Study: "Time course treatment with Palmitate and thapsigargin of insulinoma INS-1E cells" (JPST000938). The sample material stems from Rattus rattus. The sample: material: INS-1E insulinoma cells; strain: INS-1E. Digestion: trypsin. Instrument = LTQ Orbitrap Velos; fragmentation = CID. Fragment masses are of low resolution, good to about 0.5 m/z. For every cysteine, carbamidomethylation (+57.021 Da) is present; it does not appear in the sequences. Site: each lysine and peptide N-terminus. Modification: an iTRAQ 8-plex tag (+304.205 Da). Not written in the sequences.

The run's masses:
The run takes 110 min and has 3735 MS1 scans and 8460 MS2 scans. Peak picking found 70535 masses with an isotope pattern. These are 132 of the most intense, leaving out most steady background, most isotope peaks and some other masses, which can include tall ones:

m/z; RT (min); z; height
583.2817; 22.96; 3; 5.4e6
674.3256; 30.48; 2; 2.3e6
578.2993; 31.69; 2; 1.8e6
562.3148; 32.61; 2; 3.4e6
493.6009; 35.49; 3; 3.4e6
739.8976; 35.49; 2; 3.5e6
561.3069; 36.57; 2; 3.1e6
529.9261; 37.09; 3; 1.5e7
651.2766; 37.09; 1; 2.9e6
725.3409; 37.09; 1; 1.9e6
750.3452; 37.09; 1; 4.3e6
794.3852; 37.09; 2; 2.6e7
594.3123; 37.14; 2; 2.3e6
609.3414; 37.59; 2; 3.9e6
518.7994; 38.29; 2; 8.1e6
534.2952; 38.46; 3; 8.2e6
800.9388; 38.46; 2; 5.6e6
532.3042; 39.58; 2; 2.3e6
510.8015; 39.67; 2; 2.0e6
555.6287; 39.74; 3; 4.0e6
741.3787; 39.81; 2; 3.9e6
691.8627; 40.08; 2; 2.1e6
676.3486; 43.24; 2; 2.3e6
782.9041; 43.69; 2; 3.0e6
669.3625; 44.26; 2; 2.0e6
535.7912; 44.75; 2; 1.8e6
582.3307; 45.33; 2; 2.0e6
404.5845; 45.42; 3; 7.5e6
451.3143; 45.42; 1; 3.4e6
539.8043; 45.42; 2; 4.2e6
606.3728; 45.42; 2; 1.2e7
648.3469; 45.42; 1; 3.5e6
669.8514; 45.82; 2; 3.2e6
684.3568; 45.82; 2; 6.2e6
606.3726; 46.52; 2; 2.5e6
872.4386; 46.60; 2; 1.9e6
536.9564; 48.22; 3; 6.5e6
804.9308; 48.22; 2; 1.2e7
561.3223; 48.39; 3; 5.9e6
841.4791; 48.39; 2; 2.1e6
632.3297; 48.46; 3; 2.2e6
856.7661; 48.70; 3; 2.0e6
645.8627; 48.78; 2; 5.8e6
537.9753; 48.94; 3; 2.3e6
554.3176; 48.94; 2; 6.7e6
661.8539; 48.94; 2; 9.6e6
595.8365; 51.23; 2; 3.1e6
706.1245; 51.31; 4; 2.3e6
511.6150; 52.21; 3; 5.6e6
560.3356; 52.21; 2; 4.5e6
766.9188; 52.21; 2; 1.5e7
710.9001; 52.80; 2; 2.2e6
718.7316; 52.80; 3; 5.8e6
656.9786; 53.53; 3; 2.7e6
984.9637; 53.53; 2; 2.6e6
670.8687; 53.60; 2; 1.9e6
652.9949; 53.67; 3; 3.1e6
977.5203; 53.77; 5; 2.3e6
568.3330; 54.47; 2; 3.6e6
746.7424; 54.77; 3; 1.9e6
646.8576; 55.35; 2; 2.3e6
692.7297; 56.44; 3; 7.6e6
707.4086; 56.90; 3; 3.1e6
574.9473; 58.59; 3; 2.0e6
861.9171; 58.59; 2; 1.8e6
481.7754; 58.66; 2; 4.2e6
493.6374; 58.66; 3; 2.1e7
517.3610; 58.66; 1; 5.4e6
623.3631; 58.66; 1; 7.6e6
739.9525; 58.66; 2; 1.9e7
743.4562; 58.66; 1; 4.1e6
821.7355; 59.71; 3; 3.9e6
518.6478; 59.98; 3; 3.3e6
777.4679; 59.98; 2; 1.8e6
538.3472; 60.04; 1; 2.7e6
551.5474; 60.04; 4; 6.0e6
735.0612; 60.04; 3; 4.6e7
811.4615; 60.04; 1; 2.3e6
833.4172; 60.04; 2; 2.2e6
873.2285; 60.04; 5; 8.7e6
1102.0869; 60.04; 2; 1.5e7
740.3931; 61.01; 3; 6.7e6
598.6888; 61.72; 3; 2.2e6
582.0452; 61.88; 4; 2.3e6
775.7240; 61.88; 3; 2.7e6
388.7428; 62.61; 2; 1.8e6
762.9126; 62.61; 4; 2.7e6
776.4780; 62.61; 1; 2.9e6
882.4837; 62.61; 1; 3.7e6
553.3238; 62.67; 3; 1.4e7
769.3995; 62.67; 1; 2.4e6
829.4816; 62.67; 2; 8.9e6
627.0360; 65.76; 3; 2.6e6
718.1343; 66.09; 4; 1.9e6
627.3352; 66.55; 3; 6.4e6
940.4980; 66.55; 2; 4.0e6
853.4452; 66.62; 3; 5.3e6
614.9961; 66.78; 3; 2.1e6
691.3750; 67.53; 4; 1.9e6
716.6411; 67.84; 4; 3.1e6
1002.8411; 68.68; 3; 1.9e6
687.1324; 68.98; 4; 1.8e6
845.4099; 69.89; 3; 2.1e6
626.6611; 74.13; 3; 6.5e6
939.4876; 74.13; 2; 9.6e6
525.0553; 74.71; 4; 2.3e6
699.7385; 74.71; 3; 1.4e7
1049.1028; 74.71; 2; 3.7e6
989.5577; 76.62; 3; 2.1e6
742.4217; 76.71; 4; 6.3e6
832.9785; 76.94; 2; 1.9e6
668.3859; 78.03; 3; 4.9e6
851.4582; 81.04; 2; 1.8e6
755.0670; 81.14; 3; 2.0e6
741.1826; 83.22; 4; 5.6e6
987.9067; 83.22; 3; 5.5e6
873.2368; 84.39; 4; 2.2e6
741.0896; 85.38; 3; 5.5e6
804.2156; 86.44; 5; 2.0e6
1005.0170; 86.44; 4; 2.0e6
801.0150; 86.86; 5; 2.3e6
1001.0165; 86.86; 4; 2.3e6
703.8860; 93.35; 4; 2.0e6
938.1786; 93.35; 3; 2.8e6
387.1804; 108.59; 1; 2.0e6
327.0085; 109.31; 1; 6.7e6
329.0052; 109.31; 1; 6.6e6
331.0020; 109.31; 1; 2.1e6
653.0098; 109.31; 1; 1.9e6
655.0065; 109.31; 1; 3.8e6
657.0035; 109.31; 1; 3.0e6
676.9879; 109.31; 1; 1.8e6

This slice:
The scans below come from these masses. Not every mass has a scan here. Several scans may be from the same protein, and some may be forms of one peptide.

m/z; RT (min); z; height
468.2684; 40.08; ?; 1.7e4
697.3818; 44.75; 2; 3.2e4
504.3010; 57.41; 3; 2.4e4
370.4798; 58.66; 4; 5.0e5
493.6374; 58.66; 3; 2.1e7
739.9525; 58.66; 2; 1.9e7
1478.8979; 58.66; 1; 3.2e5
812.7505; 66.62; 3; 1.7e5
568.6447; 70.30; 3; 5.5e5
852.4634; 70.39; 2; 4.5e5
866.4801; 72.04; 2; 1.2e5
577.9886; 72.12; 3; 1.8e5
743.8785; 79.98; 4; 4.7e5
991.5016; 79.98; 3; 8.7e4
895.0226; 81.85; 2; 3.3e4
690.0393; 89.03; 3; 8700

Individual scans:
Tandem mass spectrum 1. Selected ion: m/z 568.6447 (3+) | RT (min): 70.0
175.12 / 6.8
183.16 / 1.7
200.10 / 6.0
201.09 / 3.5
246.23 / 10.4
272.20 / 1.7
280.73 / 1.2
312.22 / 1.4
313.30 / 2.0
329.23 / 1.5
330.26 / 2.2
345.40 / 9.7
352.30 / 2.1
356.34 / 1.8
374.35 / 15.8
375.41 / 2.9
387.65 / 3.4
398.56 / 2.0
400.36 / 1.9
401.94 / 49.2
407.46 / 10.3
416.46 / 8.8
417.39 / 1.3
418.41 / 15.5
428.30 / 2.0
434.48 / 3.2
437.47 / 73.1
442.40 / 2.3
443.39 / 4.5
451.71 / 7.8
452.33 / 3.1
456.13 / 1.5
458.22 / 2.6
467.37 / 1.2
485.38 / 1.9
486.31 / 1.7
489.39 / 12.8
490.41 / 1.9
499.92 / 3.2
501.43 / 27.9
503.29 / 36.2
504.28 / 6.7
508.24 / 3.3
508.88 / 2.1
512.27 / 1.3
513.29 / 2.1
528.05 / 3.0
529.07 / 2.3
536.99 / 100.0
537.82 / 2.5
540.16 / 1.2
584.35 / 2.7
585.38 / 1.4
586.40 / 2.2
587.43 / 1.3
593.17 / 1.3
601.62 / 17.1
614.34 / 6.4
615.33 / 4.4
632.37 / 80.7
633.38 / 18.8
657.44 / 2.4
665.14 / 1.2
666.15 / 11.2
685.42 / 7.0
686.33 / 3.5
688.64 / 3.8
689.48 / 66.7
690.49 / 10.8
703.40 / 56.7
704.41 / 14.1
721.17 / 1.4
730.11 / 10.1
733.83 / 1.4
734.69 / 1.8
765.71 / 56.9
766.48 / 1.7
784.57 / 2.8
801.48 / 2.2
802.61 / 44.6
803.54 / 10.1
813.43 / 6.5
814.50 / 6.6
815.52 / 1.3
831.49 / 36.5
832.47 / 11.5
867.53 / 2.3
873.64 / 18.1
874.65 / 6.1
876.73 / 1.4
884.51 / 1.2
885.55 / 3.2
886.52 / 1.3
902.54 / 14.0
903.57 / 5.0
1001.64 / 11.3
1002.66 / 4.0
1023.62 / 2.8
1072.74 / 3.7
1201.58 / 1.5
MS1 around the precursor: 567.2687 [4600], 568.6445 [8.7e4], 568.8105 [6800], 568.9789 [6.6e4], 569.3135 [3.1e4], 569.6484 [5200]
Fragment ions:
175.12  y(1)+
246.23  y(2)+
374.35  y(3)+
503.29  y(4)+
632.37  y(5)+
703.40  y(6)+
352.30  y(6)++
831.49  y(7)+
416.46  y(7)++
902.54  y(8)+
451.71  y(8)++
508.24  y(9)++
418.41  b(1)+
489.39  b(2)+
689.48  b(4)+
345.40  b(4)++
802.61  b(5)+
401.94  b(5)++
873.64  b(6)+
437.47  b(6)++
1001.64  b(7)+
501.43  b(7)++
1072.74  b(8)+
536.99  b(8)++
601.62  b(9)++
666.15  b(10)++
730.11  b(11)++
765.71  b(12)++
614.34  y(5)-H2O+
685.42  y(6)-H2O+
813.43  y(7)-H2O+
407.46  y(7)-H2O++
784.57  b(5)-H2O+
375.41  y(3)+ 13C
490.41  b(2)+ 13C
504.28  y(4)+ 13C
633.38  y(5)+ 13C
686.33  y(6)-H2O+ 13C
690.49  b(4)+ 13C
704.41  y(6)+ 13C
803.54  b(5)+ 13C
832.47  y(7)+ 13C
874.65  b(6)+ 13C
903.57  y(8)+ 13C
1002.66  b(7)+ 13C
ID: IAAEIAQAEEQAR
Chance of being right: 99%
Other contenders: none in contention

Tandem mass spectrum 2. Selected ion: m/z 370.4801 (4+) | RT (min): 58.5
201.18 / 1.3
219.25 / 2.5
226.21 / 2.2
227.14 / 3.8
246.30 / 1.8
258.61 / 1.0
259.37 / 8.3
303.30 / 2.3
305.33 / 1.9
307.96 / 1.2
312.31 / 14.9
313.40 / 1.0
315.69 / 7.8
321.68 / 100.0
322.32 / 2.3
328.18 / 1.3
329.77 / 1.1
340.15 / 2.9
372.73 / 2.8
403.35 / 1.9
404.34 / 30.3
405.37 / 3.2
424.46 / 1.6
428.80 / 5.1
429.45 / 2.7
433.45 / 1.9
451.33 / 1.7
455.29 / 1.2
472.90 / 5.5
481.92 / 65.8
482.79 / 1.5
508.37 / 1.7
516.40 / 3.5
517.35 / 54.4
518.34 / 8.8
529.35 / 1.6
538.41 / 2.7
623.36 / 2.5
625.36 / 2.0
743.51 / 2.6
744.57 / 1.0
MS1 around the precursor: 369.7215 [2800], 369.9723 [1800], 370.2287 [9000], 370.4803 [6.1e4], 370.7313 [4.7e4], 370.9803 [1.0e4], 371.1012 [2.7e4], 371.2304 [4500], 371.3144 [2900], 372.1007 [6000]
Fragment ions:
226.21  y(1)++
623.36  y(3)+
312.31  y(3)++
481.92  y(6)++
538.41  y(7)++
404.34  b(1)+
517.35  b(2)+
259.37  b(2)++
743.51  b(4)+
428.80  b(5)++
472.90  y(6)-H2O++
405.37  b(1)+ 13C
518.34  b(2)+ 13C
744.57  b(4)+ 13C
ID: VIPELN(+0.98)GK
Chance of being right: 99%
Other contenders: none in contention

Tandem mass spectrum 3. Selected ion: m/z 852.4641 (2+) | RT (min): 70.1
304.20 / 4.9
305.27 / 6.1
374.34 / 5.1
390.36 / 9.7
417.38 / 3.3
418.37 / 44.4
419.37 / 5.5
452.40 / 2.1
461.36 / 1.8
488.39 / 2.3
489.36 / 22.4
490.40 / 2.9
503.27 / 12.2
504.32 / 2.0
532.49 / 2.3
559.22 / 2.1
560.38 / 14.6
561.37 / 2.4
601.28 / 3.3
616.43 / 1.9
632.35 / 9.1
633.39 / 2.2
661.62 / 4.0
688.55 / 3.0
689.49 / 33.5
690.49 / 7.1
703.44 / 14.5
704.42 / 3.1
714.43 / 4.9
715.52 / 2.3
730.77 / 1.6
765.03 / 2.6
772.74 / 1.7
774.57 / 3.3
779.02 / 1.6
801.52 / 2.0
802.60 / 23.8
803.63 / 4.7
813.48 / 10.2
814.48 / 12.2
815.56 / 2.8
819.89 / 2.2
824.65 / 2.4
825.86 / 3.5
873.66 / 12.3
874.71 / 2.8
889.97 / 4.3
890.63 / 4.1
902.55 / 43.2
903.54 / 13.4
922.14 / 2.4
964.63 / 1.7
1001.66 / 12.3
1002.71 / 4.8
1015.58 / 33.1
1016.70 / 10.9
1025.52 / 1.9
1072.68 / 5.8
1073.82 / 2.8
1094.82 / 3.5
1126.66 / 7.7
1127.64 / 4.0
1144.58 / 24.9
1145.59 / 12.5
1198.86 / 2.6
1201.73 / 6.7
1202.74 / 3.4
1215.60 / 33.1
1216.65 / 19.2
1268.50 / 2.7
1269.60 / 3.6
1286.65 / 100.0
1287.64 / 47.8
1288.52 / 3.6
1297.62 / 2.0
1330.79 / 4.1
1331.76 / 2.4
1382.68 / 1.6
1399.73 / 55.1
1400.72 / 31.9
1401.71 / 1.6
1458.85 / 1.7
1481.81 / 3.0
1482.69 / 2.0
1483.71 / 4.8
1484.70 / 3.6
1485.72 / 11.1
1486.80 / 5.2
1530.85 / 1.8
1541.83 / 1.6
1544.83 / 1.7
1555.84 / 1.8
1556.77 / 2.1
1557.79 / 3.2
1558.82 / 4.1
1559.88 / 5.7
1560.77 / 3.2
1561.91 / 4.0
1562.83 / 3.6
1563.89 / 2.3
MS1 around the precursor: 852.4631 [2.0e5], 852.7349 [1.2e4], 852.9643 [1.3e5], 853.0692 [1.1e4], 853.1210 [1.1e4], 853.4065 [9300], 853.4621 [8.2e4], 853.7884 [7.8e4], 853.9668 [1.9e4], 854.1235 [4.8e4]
Same neutral mass as scan 1, in a different charge state and at about the same time. Shared peaks include scan 1's b(6)+, b(7)+, b(8)+, y(3)+, y(4)+, y(5)+, y(6)+ and y(8)+.
Fragment ions:
374.34  y(3)+
503.27  y(4)+
632.35  y(5)+
703.44  y(6)+
902.55  y(8)+
1015.58  y(9)+
1144.58  y(10)+
1215.60  y(11)+
1286.65  y(12)+
418.37  b(1)+
489.36  b(2)+
560.38  b(3)+
689.49  b(4)+
802.60  b(5)+
873.66  b(6)+
1001.66  b(7)+
1072.68  b(8)+
1201.73  b(9)+
1330.79  b(10)+
1458.85  b(11)+
813.48  y(7)-H2O+
814.48  y(7)-NH3+
1126.66  y(10)-H2O+
1269.60  y(12)-NH3+
390.36  a(1)+
461.36  a(2)+
532.49  a(3)+
774.57  a(5)+
419.37  b(1)+ 13C
490.40  b(2)+ 13C
504.32  y(4)+ 13C
561.37  b(3)+ 13C
633.39  y(5)+ 13C
690.49  b(4)+ 13C
704.42  y(6)+ 13C
803.63  b(5)+ 13C
815.56  y(7)-NH3+ 13C
874.71  b(6)+ 13C
903.54  y(8)+ 13C
1002.71  b(7)+ 13C
1016.70  y(9)+ 13C
1073.82  b(8)+ 13C
1145.59  y(10)+ 13C
1202.74  b(9)+ 13C
1216.65  y(11)+ 13C
1287.64  y(12)+ 13C
1331.76  b(10)+ 13C
ID: IAAEIAQAEEQAR
Chance of being right: 99%
Other contenders: none in contention

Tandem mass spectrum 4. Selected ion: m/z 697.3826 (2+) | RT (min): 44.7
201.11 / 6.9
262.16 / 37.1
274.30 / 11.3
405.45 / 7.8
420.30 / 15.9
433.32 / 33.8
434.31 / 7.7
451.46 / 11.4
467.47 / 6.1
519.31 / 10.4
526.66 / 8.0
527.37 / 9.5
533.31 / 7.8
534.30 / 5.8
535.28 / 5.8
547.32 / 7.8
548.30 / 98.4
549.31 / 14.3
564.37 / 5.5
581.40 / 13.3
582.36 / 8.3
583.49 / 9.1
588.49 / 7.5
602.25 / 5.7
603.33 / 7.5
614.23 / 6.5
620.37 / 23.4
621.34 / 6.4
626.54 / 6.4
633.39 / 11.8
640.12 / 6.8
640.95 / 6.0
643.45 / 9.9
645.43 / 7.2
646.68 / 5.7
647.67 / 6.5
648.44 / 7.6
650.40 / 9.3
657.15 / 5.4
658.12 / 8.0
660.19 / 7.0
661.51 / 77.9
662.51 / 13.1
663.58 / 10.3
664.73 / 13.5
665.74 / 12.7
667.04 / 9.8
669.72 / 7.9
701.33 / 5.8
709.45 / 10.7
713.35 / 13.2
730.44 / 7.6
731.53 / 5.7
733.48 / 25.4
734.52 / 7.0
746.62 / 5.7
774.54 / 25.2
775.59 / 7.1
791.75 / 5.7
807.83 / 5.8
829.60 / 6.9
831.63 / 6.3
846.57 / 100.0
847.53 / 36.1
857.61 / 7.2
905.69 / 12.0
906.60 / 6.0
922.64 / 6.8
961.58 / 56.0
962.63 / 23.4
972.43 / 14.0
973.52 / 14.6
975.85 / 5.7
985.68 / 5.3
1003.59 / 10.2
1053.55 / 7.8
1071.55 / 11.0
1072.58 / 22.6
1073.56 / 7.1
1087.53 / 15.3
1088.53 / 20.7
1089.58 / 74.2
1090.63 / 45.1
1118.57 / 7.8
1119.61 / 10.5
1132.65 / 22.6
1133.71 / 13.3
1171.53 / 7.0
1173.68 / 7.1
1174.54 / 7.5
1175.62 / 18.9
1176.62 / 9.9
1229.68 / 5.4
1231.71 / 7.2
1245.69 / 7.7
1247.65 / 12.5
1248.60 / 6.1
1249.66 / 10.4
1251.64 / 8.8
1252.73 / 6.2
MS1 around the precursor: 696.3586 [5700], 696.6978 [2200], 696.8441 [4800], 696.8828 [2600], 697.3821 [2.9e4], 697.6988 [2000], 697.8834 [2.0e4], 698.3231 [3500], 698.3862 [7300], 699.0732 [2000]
Fragment ions:
262.16  y(2)+
519.31  y(4)+
620.37  y(5)+
733.48  y(6)+
846.57  y(7)+
961.58  y(8)+
433.32  b(1)+
548.30  b(2)+
661.51  b(3)+
774.54  b(4)+
1003.59  b(6)+
1132.65  b(7)+
603.33  y(5)-NH3+
829.60  y(7)-NH3+
643.45  b(3)-H2O+
857.61  b(5)-H2O+
985.68  b(6)-H2O+
405.45  a(1)+
633.39  a(3)+
434.31  b(1)+ 13C
549.31  b(2)+ 13C
621.34  y(5)+ 13C
662.51  b(3)+ 13C
734.52  y(6)+ 13C
775.59  b(4)+ 13C
847.53  y(7)+ 13C
962.63  y(8)+ 13C
1133.71  b(7)+ 13C
ID: QDILTQESR
Chance of being right: 99%
Other contenders: none in contention

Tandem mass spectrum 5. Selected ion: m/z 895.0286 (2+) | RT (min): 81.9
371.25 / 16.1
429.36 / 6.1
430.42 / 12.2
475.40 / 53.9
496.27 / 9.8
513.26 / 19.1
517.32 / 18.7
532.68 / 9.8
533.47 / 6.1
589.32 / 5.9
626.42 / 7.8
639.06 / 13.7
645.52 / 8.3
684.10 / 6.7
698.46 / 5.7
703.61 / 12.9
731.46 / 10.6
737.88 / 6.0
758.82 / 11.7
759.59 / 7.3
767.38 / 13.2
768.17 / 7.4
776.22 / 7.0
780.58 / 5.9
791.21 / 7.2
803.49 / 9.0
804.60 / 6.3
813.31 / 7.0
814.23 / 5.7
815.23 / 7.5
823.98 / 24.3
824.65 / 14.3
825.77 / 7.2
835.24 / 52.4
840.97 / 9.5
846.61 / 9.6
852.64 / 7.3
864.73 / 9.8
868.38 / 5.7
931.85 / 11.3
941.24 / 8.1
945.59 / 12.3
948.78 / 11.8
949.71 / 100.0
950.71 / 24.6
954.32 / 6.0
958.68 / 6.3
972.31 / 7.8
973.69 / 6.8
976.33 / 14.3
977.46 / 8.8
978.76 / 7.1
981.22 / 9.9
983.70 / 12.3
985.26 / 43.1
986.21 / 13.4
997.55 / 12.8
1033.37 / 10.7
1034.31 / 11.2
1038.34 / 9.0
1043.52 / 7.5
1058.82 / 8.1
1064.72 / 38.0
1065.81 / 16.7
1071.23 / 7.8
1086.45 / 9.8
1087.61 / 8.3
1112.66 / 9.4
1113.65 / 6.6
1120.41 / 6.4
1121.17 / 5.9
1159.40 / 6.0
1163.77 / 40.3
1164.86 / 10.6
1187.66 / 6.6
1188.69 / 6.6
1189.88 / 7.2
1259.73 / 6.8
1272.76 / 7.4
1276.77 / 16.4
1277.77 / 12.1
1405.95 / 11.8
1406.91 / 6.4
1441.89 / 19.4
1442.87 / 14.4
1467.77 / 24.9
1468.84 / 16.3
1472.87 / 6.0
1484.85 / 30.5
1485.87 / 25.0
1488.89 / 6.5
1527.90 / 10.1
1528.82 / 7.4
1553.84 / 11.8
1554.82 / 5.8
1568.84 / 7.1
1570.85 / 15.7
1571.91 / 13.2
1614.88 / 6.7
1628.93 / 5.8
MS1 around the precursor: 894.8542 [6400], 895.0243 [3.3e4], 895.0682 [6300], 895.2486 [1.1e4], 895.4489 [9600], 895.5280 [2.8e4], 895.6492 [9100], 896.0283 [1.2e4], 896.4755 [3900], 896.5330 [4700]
Fragment ions: no ion series assigned
ID: no reliable match

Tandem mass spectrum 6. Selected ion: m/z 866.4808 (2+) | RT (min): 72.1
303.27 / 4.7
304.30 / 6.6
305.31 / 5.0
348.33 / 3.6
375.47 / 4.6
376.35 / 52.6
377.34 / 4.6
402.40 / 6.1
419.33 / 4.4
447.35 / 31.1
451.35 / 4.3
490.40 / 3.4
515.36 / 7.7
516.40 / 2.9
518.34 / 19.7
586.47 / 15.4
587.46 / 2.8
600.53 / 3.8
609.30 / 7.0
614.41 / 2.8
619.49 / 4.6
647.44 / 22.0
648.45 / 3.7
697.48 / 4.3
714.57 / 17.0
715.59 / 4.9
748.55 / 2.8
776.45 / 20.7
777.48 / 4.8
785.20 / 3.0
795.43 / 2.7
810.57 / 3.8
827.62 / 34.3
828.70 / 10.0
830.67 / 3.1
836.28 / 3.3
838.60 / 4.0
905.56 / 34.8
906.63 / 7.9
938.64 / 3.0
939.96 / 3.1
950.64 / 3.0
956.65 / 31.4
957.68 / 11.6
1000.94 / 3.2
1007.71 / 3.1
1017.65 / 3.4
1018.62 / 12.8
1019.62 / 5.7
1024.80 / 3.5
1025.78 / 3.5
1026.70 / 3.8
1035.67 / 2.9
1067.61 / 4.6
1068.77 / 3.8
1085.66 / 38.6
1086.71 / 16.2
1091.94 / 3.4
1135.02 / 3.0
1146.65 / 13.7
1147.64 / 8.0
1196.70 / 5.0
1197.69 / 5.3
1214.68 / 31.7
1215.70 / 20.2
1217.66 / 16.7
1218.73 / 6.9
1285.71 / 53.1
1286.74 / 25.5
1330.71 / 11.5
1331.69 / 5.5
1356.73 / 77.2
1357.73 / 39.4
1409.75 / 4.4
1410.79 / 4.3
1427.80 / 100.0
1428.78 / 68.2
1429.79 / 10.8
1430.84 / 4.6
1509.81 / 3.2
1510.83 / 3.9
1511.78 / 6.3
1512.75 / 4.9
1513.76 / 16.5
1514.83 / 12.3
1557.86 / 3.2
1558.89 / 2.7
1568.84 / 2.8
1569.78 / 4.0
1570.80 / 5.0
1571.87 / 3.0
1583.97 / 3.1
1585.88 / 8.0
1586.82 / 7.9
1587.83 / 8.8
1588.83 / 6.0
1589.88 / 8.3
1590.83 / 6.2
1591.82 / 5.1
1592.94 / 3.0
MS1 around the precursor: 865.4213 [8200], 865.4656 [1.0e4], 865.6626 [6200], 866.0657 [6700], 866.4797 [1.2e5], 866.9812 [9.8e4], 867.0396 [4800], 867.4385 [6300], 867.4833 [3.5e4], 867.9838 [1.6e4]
Fragment ions:
303.27  y(2)+
402.40  y(3)+
515.36  y(4)+
586.47  y(5)+
714.57  y(6)+
827.62  y(7)+
956.65  y(8)+
1085.66  y(9)+
1214.68  y(10)+
1285.71  y(11)+
1356.73  y(12)+
376.35  b(1)+
447.35  b(2)+
518.34  b(3)+
647.44  b(4)+
776.45  b(5)+
905.56  b(6)+
1018.62  b(7)+
1146.65  b(8)+
1217.66  b(9)+
1330.71  b(10)+
1557.86  b(12)+
697.48  y(6)-NH3+
810.57  y(7)-NH3+
938.64  y(8)-H2O+
1067.61  y(9)-H2O+
1196.70  y(10)-H2O+
1197.69  y(10)-NH3+
348.33  a(1)+
419.33  a(2)+
490.40  a(3)+
619.49  a(4)+
748.55  a(5)+
377.34  b(1)+ 13C
516.40  y(4)+ 13C
587.46  y(5)+ 13C
648.45  b(4)+ 13C
715.59  y(6)+ 13C
777.48  b(5)+ 13C
828.70  y(7)+ 13C
906.63  b(6)+ 13C
957.68  y(8)+ 13C
1019.62  b(7)+ 13C
1068.77  y(9)-H2O+ 13C
1086.71  y(9)+ 13C
1147.64  b(8)+ 13C
1215.70  y(10)+ 13C
1218.73  b(9)+ 13C
1286.74  y(11)+ 13C
1331.69  b(10)+ 13C
1357.73  y(12)+ 13C
1558.89  b(12)+ 13C
ID: AAAEEELQALVQR
Chance of being right: 99%
Other contenders: none in contention

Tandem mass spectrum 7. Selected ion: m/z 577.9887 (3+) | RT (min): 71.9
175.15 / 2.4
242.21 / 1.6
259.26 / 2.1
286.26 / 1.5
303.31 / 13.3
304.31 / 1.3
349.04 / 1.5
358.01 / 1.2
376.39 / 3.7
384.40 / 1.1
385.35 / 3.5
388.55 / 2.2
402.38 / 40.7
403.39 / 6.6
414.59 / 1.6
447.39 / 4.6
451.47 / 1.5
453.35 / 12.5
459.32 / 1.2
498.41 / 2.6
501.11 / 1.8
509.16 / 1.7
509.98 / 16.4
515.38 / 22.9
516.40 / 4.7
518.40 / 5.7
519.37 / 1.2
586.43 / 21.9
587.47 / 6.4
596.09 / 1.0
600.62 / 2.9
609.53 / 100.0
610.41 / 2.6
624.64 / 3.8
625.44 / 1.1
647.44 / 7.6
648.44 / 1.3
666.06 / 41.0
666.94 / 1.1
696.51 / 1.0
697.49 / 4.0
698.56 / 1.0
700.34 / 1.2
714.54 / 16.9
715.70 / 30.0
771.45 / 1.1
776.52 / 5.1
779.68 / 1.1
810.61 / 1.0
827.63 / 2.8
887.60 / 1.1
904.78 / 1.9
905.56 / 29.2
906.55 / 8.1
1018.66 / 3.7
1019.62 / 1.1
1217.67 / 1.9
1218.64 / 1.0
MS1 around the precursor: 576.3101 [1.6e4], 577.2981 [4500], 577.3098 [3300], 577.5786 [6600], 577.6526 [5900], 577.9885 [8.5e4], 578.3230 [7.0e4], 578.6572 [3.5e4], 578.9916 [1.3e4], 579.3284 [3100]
Same neutral mass as scan 6, in a different charge state and at about the same time. The peaks in common include that scan's b(6)+, b(7)+, y(2)+, y(3)+, y(4)+, y(5)+, y(6)+ and y(7)+.
Fragment ions:
175.15  y(1)+
303.31  y(2)+
402.38  y(3)+
515.38  y(4)+
586.43  y(5)+
714.54  y(6)+
827.63  y(7)+
376.39  b(1)+
447.39  b(2)+
518.40  b(3)+
647.44  b(4)+
776.52  b(5)+
905.56  b(6)+
453.35  b(6)++
1018.66  b(7)+
509.98  b(7)++
609.53  b(9)++
666.06  b(10)++
715.70  b(11)++
385.35  y(3)-NH3+
498.41  y(4)-NH3+
697.49  y(6)-NH3+
600.62  b(9)-H2O++
403.39  y(3)+ 13C
516.40  y(4)+ 13C
519.37  b(3)+ 13C
587.47  y(5)+ 13C
648.44  b(4)+ 13C
698.56  y(6)-NH3+ 13C
906.55  b(6)+ 13C
1019.62  b(7)+ 13C
ID: AAAEEELQALVQR
Chance of being right: 99%
Other contenders: none in contention

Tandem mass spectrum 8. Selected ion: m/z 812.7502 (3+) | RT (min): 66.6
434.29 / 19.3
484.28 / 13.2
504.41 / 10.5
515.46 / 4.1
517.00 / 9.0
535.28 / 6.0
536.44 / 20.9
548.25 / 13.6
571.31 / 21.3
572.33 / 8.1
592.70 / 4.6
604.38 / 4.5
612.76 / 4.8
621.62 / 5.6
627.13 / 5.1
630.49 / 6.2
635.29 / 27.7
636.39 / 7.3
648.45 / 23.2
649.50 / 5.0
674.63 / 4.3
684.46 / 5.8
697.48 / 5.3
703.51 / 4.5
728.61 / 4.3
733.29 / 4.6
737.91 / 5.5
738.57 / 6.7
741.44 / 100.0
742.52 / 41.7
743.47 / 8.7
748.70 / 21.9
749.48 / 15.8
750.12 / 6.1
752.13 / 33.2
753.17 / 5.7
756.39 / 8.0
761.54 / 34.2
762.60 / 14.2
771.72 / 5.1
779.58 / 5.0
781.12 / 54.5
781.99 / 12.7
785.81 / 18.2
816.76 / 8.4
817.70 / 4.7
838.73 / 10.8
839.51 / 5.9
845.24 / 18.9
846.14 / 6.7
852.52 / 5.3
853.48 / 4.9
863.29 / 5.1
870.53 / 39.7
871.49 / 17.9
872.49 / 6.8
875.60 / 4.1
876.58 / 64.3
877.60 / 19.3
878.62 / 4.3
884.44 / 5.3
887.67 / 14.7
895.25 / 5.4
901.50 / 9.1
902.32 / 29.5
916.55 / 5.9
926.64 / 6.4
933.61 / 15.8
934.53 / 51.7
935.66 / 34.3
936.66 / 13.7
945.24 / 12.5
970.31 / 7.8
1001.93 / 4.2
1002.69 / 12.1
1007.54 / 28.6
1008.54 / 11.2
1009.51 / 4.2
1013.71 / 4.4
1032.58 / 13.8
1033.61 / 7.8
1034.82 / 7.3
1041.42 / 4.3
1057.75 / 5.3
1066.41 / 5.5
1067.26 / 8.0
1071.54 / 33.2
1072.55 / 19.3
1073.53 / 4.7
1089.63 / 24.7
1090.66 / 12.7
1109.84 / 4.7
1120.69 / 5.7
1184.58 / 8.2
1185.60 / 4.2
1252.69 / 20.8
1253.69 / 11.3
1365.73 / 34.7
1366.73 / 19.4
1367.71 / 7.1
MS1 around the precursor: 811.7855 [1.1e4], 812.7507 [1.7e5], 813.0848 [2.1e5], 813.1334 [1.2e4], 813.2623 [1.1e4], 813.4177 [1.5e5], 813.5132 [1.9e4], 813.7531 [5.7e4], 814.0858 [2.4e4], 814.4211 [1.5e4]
Fragment ions:
548.25  y(4)+
635.29  y(5)+
934.53  y(8)+
1071.54  y(9)+
536.44  y(9)++
1184.58  y(10)+
781.12  y(14)++
838.73  y(15)++
434.29  b(1)+
535.28  b(2)+
648.45  b(3)+
761.54  b(4)+
876.58  b(5)+
933.61  b(6)+
1032.58  b(7)+
517.00  b(7)++
1089.63  b(8)+
1252.69  b(9)+
1365.73  b(10)+
752.13  b(11)++
816.76  b(12)++
845.24  b(13)++
901.50  b(14)++
945.24  b(15)++
1067.26  b(17)++
636.39  y(5)+ 13C
649.50  b(3)+ 13C
762.60  b(4)+ 13C
877.60  b(5)+ 13C
935.66  y(8)+ 13C
1033.61  b(7)+ 13C
1072.55  y(9)+ 13C
1090.66  b(8)+ 13C
1185.60  y(10)+ 13C
1253.69  b(9)+ 13C
1366.73  b(10)+ 13C
ID: ETLLN(+0.98)GVGYLHEGLSPM(+15.99)ER
Chance of being right: 80%
Other contenders: ETLLN(+0.98)GVGYLHEGLSP(+15.99)MER (confidence 15%)
Same sequence; the site is what is uncertain.

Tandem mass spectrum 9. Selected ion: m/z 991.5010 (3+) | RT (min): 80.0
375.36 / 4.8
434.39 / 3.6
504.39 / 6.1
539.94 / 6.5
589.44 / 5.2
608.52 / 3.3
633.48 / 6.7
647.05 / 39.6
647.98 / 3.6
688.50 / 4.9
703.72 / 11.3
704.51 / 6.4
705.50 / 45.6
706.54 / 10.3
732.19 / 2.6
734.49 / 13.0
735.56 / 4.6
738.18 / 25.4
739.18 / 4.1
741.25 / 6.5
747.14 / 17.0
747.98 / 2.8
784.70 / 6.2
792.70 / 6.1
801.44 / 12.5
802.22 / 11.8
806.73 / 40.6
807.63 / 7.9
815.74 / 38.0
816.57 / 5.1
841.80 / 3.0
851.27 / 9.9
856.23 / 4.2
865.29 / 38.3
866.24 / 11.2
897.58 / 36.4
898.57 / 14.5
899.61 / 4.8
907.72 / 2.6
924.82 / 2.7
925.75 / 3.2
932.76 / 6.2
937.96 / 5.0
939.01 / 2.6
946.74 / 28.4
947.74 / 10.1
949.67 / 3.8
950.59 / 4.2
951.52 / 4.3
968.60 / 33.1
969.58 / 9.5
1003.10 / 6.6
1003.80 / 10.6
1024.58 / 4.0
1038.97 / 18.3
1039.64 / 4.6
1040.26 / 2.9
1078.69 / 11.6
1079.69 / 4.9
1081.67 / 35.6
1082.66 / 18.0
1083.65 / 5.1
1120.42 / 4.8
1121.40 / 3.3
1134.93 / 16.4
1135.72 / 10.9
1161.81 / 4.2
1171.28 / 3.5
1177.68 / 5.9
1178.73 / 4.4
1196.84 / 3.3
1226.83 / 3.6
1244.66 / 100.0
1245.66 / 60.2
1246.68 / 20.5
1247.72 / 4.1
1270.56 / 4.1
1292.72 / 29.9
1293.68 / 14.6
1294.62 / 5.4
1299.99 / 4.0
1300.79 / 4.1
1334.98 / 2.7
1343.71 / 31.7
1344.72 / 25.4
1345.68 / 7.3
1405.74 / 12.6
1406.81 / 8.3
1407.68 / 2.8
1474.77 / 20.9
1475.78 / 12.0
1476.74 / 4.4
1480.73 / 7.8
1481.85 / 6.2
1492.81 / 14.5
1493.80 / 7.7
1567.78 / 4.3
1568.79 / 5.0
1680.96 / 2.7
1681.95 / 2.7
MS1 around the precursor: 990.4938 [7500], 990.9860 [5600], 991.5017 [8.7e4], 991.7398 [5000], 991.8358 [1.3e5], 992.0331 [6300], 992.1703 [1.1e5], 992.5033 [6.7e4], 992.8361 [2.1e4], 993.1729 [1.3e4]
Fragment ions:
375.36  y(3)+
504.39  y(4)+
633.48  y(5)+
734.49  y(6)+
897.58  y(7)+
968.60  y(8)+
1081.67  y(9)+
1244.66  y(10)+
1343.71  y(11)+
1680.96  y(14)+
1134.93  y(19)++
434.39  b(1)+
705.50  b(3)+
949.67  b(5)+
1078.69  b(6)+
539.94  b(6)++
1177.68  b(7)+
589.44  b(7)++
1292.72  b(8)+
647.05  b(8)++
1405.74  b(9)+
703.72  b(9)++
1492.81  b(10)+
815.74  b(11)++
865.29  b(12)++
946.74  b(13)++
1003.10  b(14)++
1038.97  b(15)++
1299.99  b(19)++
950.59  y(8)-H2O+
951.52  y(8)-NH3+
688.50  b(3)-NH3+
1474.77  b(10)-H2O+
806.73  b(11)-H2O++
747.14  b(10)++ or b(16)+++
706.54  b(3)+ 13C
735.56  y(6)+ 13C
969.58  y(8)+ 13C
1079.69  b(6)+ 13C
1082.66  y(9)+ 13C
1178.73  b(7)+ 13C
1245.66  y(10)+ 13C
1293.68  b(8)+ 13C
1344.72  y(11)+ 13C
1406.81  b(9)+ 13C
1475.78  b(10)-H2O+ 13C
1493.80  b(10)+ 13C
1681.95  y(14)+ 13C
ID: ERDPFEVDLSHVYLAYTEESLR
Chance of being right: 99%
Other contenders: none in contention

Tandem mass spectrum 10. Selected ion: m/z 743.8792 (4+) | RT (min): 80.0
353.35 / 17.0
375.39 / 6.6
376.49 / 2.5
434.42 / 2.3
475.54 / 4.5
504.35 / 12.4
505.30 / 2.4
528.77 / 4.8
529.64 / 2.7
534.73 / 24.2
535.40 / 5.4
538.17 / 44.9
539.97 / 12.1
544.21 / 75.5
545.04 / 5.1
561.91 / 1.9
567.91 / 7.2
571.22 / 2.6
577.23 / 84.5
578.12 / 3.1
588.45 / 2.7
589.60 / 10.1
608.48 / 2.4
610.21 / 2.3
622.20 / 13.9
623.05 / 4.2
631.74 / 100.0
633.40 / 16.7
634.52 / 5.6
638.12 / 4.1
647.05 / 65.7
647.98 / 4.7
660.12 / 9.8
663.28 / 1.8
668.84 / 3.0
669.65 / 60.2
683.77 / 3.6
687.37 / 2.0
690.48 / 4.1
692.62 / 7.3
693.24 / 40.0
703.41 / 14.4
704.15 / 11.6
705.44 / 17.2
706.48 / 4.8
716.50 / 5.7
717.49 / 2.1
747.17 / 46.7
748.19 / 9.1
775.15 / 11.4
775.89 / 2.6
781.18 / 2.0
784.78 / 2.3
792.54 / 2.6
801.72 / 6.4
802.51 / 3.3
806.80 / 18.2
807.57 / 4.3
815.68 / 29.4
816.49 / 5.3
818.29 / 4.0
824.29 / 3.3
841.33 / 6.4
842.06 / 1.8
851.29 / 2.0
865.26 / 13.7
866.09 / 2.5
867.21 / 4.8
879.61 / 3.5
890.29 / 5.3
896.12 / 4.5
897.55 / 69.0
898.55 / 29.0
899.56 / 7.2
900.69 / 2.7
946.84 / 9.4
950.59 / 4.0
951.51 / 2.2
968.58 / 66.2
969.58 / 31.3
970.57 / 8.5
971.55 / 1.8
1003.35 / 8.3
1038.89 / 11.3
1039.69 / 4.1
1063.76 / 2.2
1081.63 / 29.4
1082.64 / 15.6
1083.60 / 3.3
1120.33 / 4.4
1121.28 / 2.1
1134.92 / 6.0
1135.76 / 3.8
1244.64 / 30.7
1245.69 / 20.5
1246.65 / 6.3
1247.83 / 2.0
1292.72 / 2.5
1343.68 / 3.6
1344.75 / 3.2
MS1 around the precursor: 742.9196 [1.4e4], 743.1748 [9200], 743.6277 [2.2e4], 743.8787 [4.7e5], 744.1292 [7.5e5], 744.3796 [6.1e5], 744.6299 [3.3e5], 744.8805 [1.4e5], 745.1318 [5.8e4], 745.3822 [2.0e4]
The same neutral mass as scan 9, at another charge and at about the same time. Shared peaks include scan 9's b(15)++, y(3)+, y(4)+, y(5)+, y(7)+, y(8)+, y(9)+ and y(10)+.
Fragment ions:
375.39  y(3)+
504.35  y(4)+
633.40  y(5)+
897.55  y(7)+
968.58  y(8)+
1081.63  y(9)+
1244.64  y(10)+
434.42  b(1)+
705.44  b(3)+
353.35  b(3)++
539.97  b(6)++
589.60  b(7)++
1292.72  b(8)+
647.05  b(8)++
703.41  b(9)++
815.68  b(11)++
544.21  b(11)+++
865.26  b(12)++
577.23  b(12)+++
946.84  b(13)++
631.74  b(13)+++
1003.35  b(14)++
1038.89  b(15)++
1120.33  b(16)++
747.17  b(10)++ or b(16)+++
505.30  y(4)+ 13C
634.52  y(5)+ 13C
706.48  b(3)+ 13C
969.58  y(8)+ 13C
1082.64  y(9)+ 13C
1245.69  y(10)+ 13C
ID: ERDPFEVDLSHVYLAYTEESLR
Chance of being right: 99%
Other contenders: none in contention

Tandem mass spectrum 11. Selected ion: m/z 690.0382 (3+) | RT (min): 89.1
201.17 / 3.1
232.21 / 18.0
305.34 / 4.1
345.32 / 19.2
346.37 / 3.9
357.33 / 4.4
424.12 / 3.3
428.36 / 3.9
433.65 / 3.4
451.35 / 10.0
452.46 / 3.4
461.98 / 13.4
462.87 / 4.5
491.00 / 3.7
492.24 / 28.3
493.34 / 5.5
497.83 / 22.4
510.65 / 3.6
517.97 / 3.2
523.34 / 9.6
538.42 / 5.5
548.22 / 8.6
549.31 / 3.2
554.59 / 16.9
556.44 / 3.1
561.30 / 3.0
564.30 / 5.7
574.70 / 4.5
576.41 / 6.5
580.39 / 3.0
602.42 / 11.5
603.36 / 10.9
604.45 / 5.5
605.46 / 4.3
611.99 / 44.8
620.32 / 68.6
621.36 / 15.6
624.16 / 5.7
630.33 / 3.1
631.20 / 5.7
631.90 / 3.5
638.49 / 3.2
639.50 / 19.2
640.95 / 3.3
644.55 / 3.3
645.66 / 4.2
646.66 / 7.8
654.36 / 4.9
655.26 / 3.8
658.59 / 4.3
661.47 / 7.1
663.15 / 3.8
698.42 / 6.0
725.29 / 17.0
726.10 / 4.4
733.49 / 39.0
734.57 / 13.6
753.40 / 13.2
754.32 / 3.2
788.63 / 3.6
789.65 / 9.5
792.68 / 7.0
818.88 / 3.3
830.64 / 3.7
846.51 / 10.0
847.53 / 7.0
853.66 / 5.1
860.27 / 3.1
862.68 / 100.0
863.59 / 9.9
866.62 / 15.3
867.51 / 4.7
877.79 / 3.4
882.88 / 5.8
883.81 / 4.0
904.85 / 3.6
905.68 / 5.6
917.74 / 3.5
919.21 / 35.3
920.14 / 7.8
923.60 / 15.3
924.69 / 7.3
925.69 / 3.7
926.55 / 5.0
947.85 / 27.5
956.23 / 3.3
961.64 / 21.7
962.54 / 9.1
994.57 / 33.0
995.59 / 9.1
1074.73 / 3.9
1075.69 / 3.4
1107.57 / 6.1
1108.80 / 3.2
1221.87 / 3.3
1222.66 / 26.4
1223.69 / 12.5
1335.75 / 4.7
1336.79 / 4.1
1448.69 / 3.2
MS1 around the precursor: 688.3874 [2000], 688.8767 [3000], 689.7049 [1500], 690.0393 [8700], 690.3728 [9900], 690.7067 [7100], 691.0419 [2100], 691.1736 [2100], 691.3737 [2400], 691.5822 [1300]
Fragment ions:
232.21  y(2)+
345.32  y(3)+
492.24  y(4)+
620.32  y(5)+
733.49  y(6)+
846.51  y(7)+
961.64  y(8)+
1074.73  y(9)+
658.59  y(12)++
523.34  b(1)+
753.40  b(3)+
866.62  b(4)+
923.60  b(5)+
994.57  b(6)+
497.83  b(6)++
1107.57  b(7)+
554.59  b(7)++
1222.66  b(8)+
611.99  b(8)++
1335.75  b(9)+
862.68  b(12)++
919.21  b(13)++
947.85  b(14)++
725.29  b(10)++ or a(3)+
493.34  y(4)+ 13C
621.36  y(5)+ 13C
734.57  y(6)+ 13C
754.32  b(3)+ 13C
847.53  y(7)+ 13C
867.51  b(4)+ 13C
924.69  b(5)+ 13C
962.54  y(8)+ 13C
995.59  b(6)+ 13C
1223.69  b(8)+ 13C
1336.79  b(9)+ 13C
ID: W(+31.99)TELGALDILQM(+15.99)LGR
Chance of being right: 90%
Other contenders: none in contention

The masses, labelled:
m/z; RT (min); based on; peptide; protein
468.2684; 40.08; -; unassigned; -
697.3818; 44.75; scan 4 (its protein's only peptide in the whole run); QDILTQESR; Ncor1 (rests on one peptide)
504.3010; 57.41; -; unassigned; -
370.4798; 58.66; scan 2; VIPELN(+0.98)GK; Gapdh (or a close relative)
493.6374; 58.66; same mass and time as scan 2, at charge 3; VIPELN(+0.98)GK; Gapdh (or a close relative)
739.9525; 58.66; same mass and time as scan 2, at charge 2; VIPELN(+0.98)GK; Gapdh (or a close relative)
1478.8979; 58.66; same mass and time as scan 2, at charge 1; VIPELN(+0.98)GK; Gapdh (or a close relative)
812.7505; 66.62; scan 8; ETLLN(+0.98)GVGYLHEGLSPM(+15.99)ER (site uncertain); Snrnp200
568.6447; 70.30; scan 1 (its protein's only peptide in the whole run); IAAEIAQAEEQAR; Smarce1 (rests on one peptide)
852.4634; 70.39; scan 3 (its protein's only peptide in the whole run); IAAEIAQAEEQAR; Smarce1 (rests on one peptide)
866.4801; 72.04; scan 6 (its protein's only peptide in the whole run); AAAEEELQALVQR; Golgb1 (rests on one peptide)
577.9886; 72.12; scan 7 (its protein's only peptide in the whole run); AAAEEELQALVQR; Golgb1 (rests on one peptide)
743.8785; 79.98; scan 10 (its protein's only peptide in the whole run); ERDPFEVDLSHVYLAYTEESLR; Kif3a (rests on one peptide)
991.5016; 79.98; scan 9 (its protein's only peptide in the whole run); ERDPFEVDLSHVYLAYTEESLR; Kif3a (rests on one peptide)
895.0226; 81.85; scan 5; unassigned; -
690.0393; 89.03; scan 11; W(+31.99)TELGALDILQM(+15.99)LGR; Snrnp200

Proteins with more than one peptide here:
- Scans 8 and 11: 2 peptides of U5 small nuclear ribonucleoprotein 200 kDa helicase (Snrnp200, F1LNJ2, Rattus norvegicus). These scans cover residues 841-855 and 1614-1632 of its 2139 residues.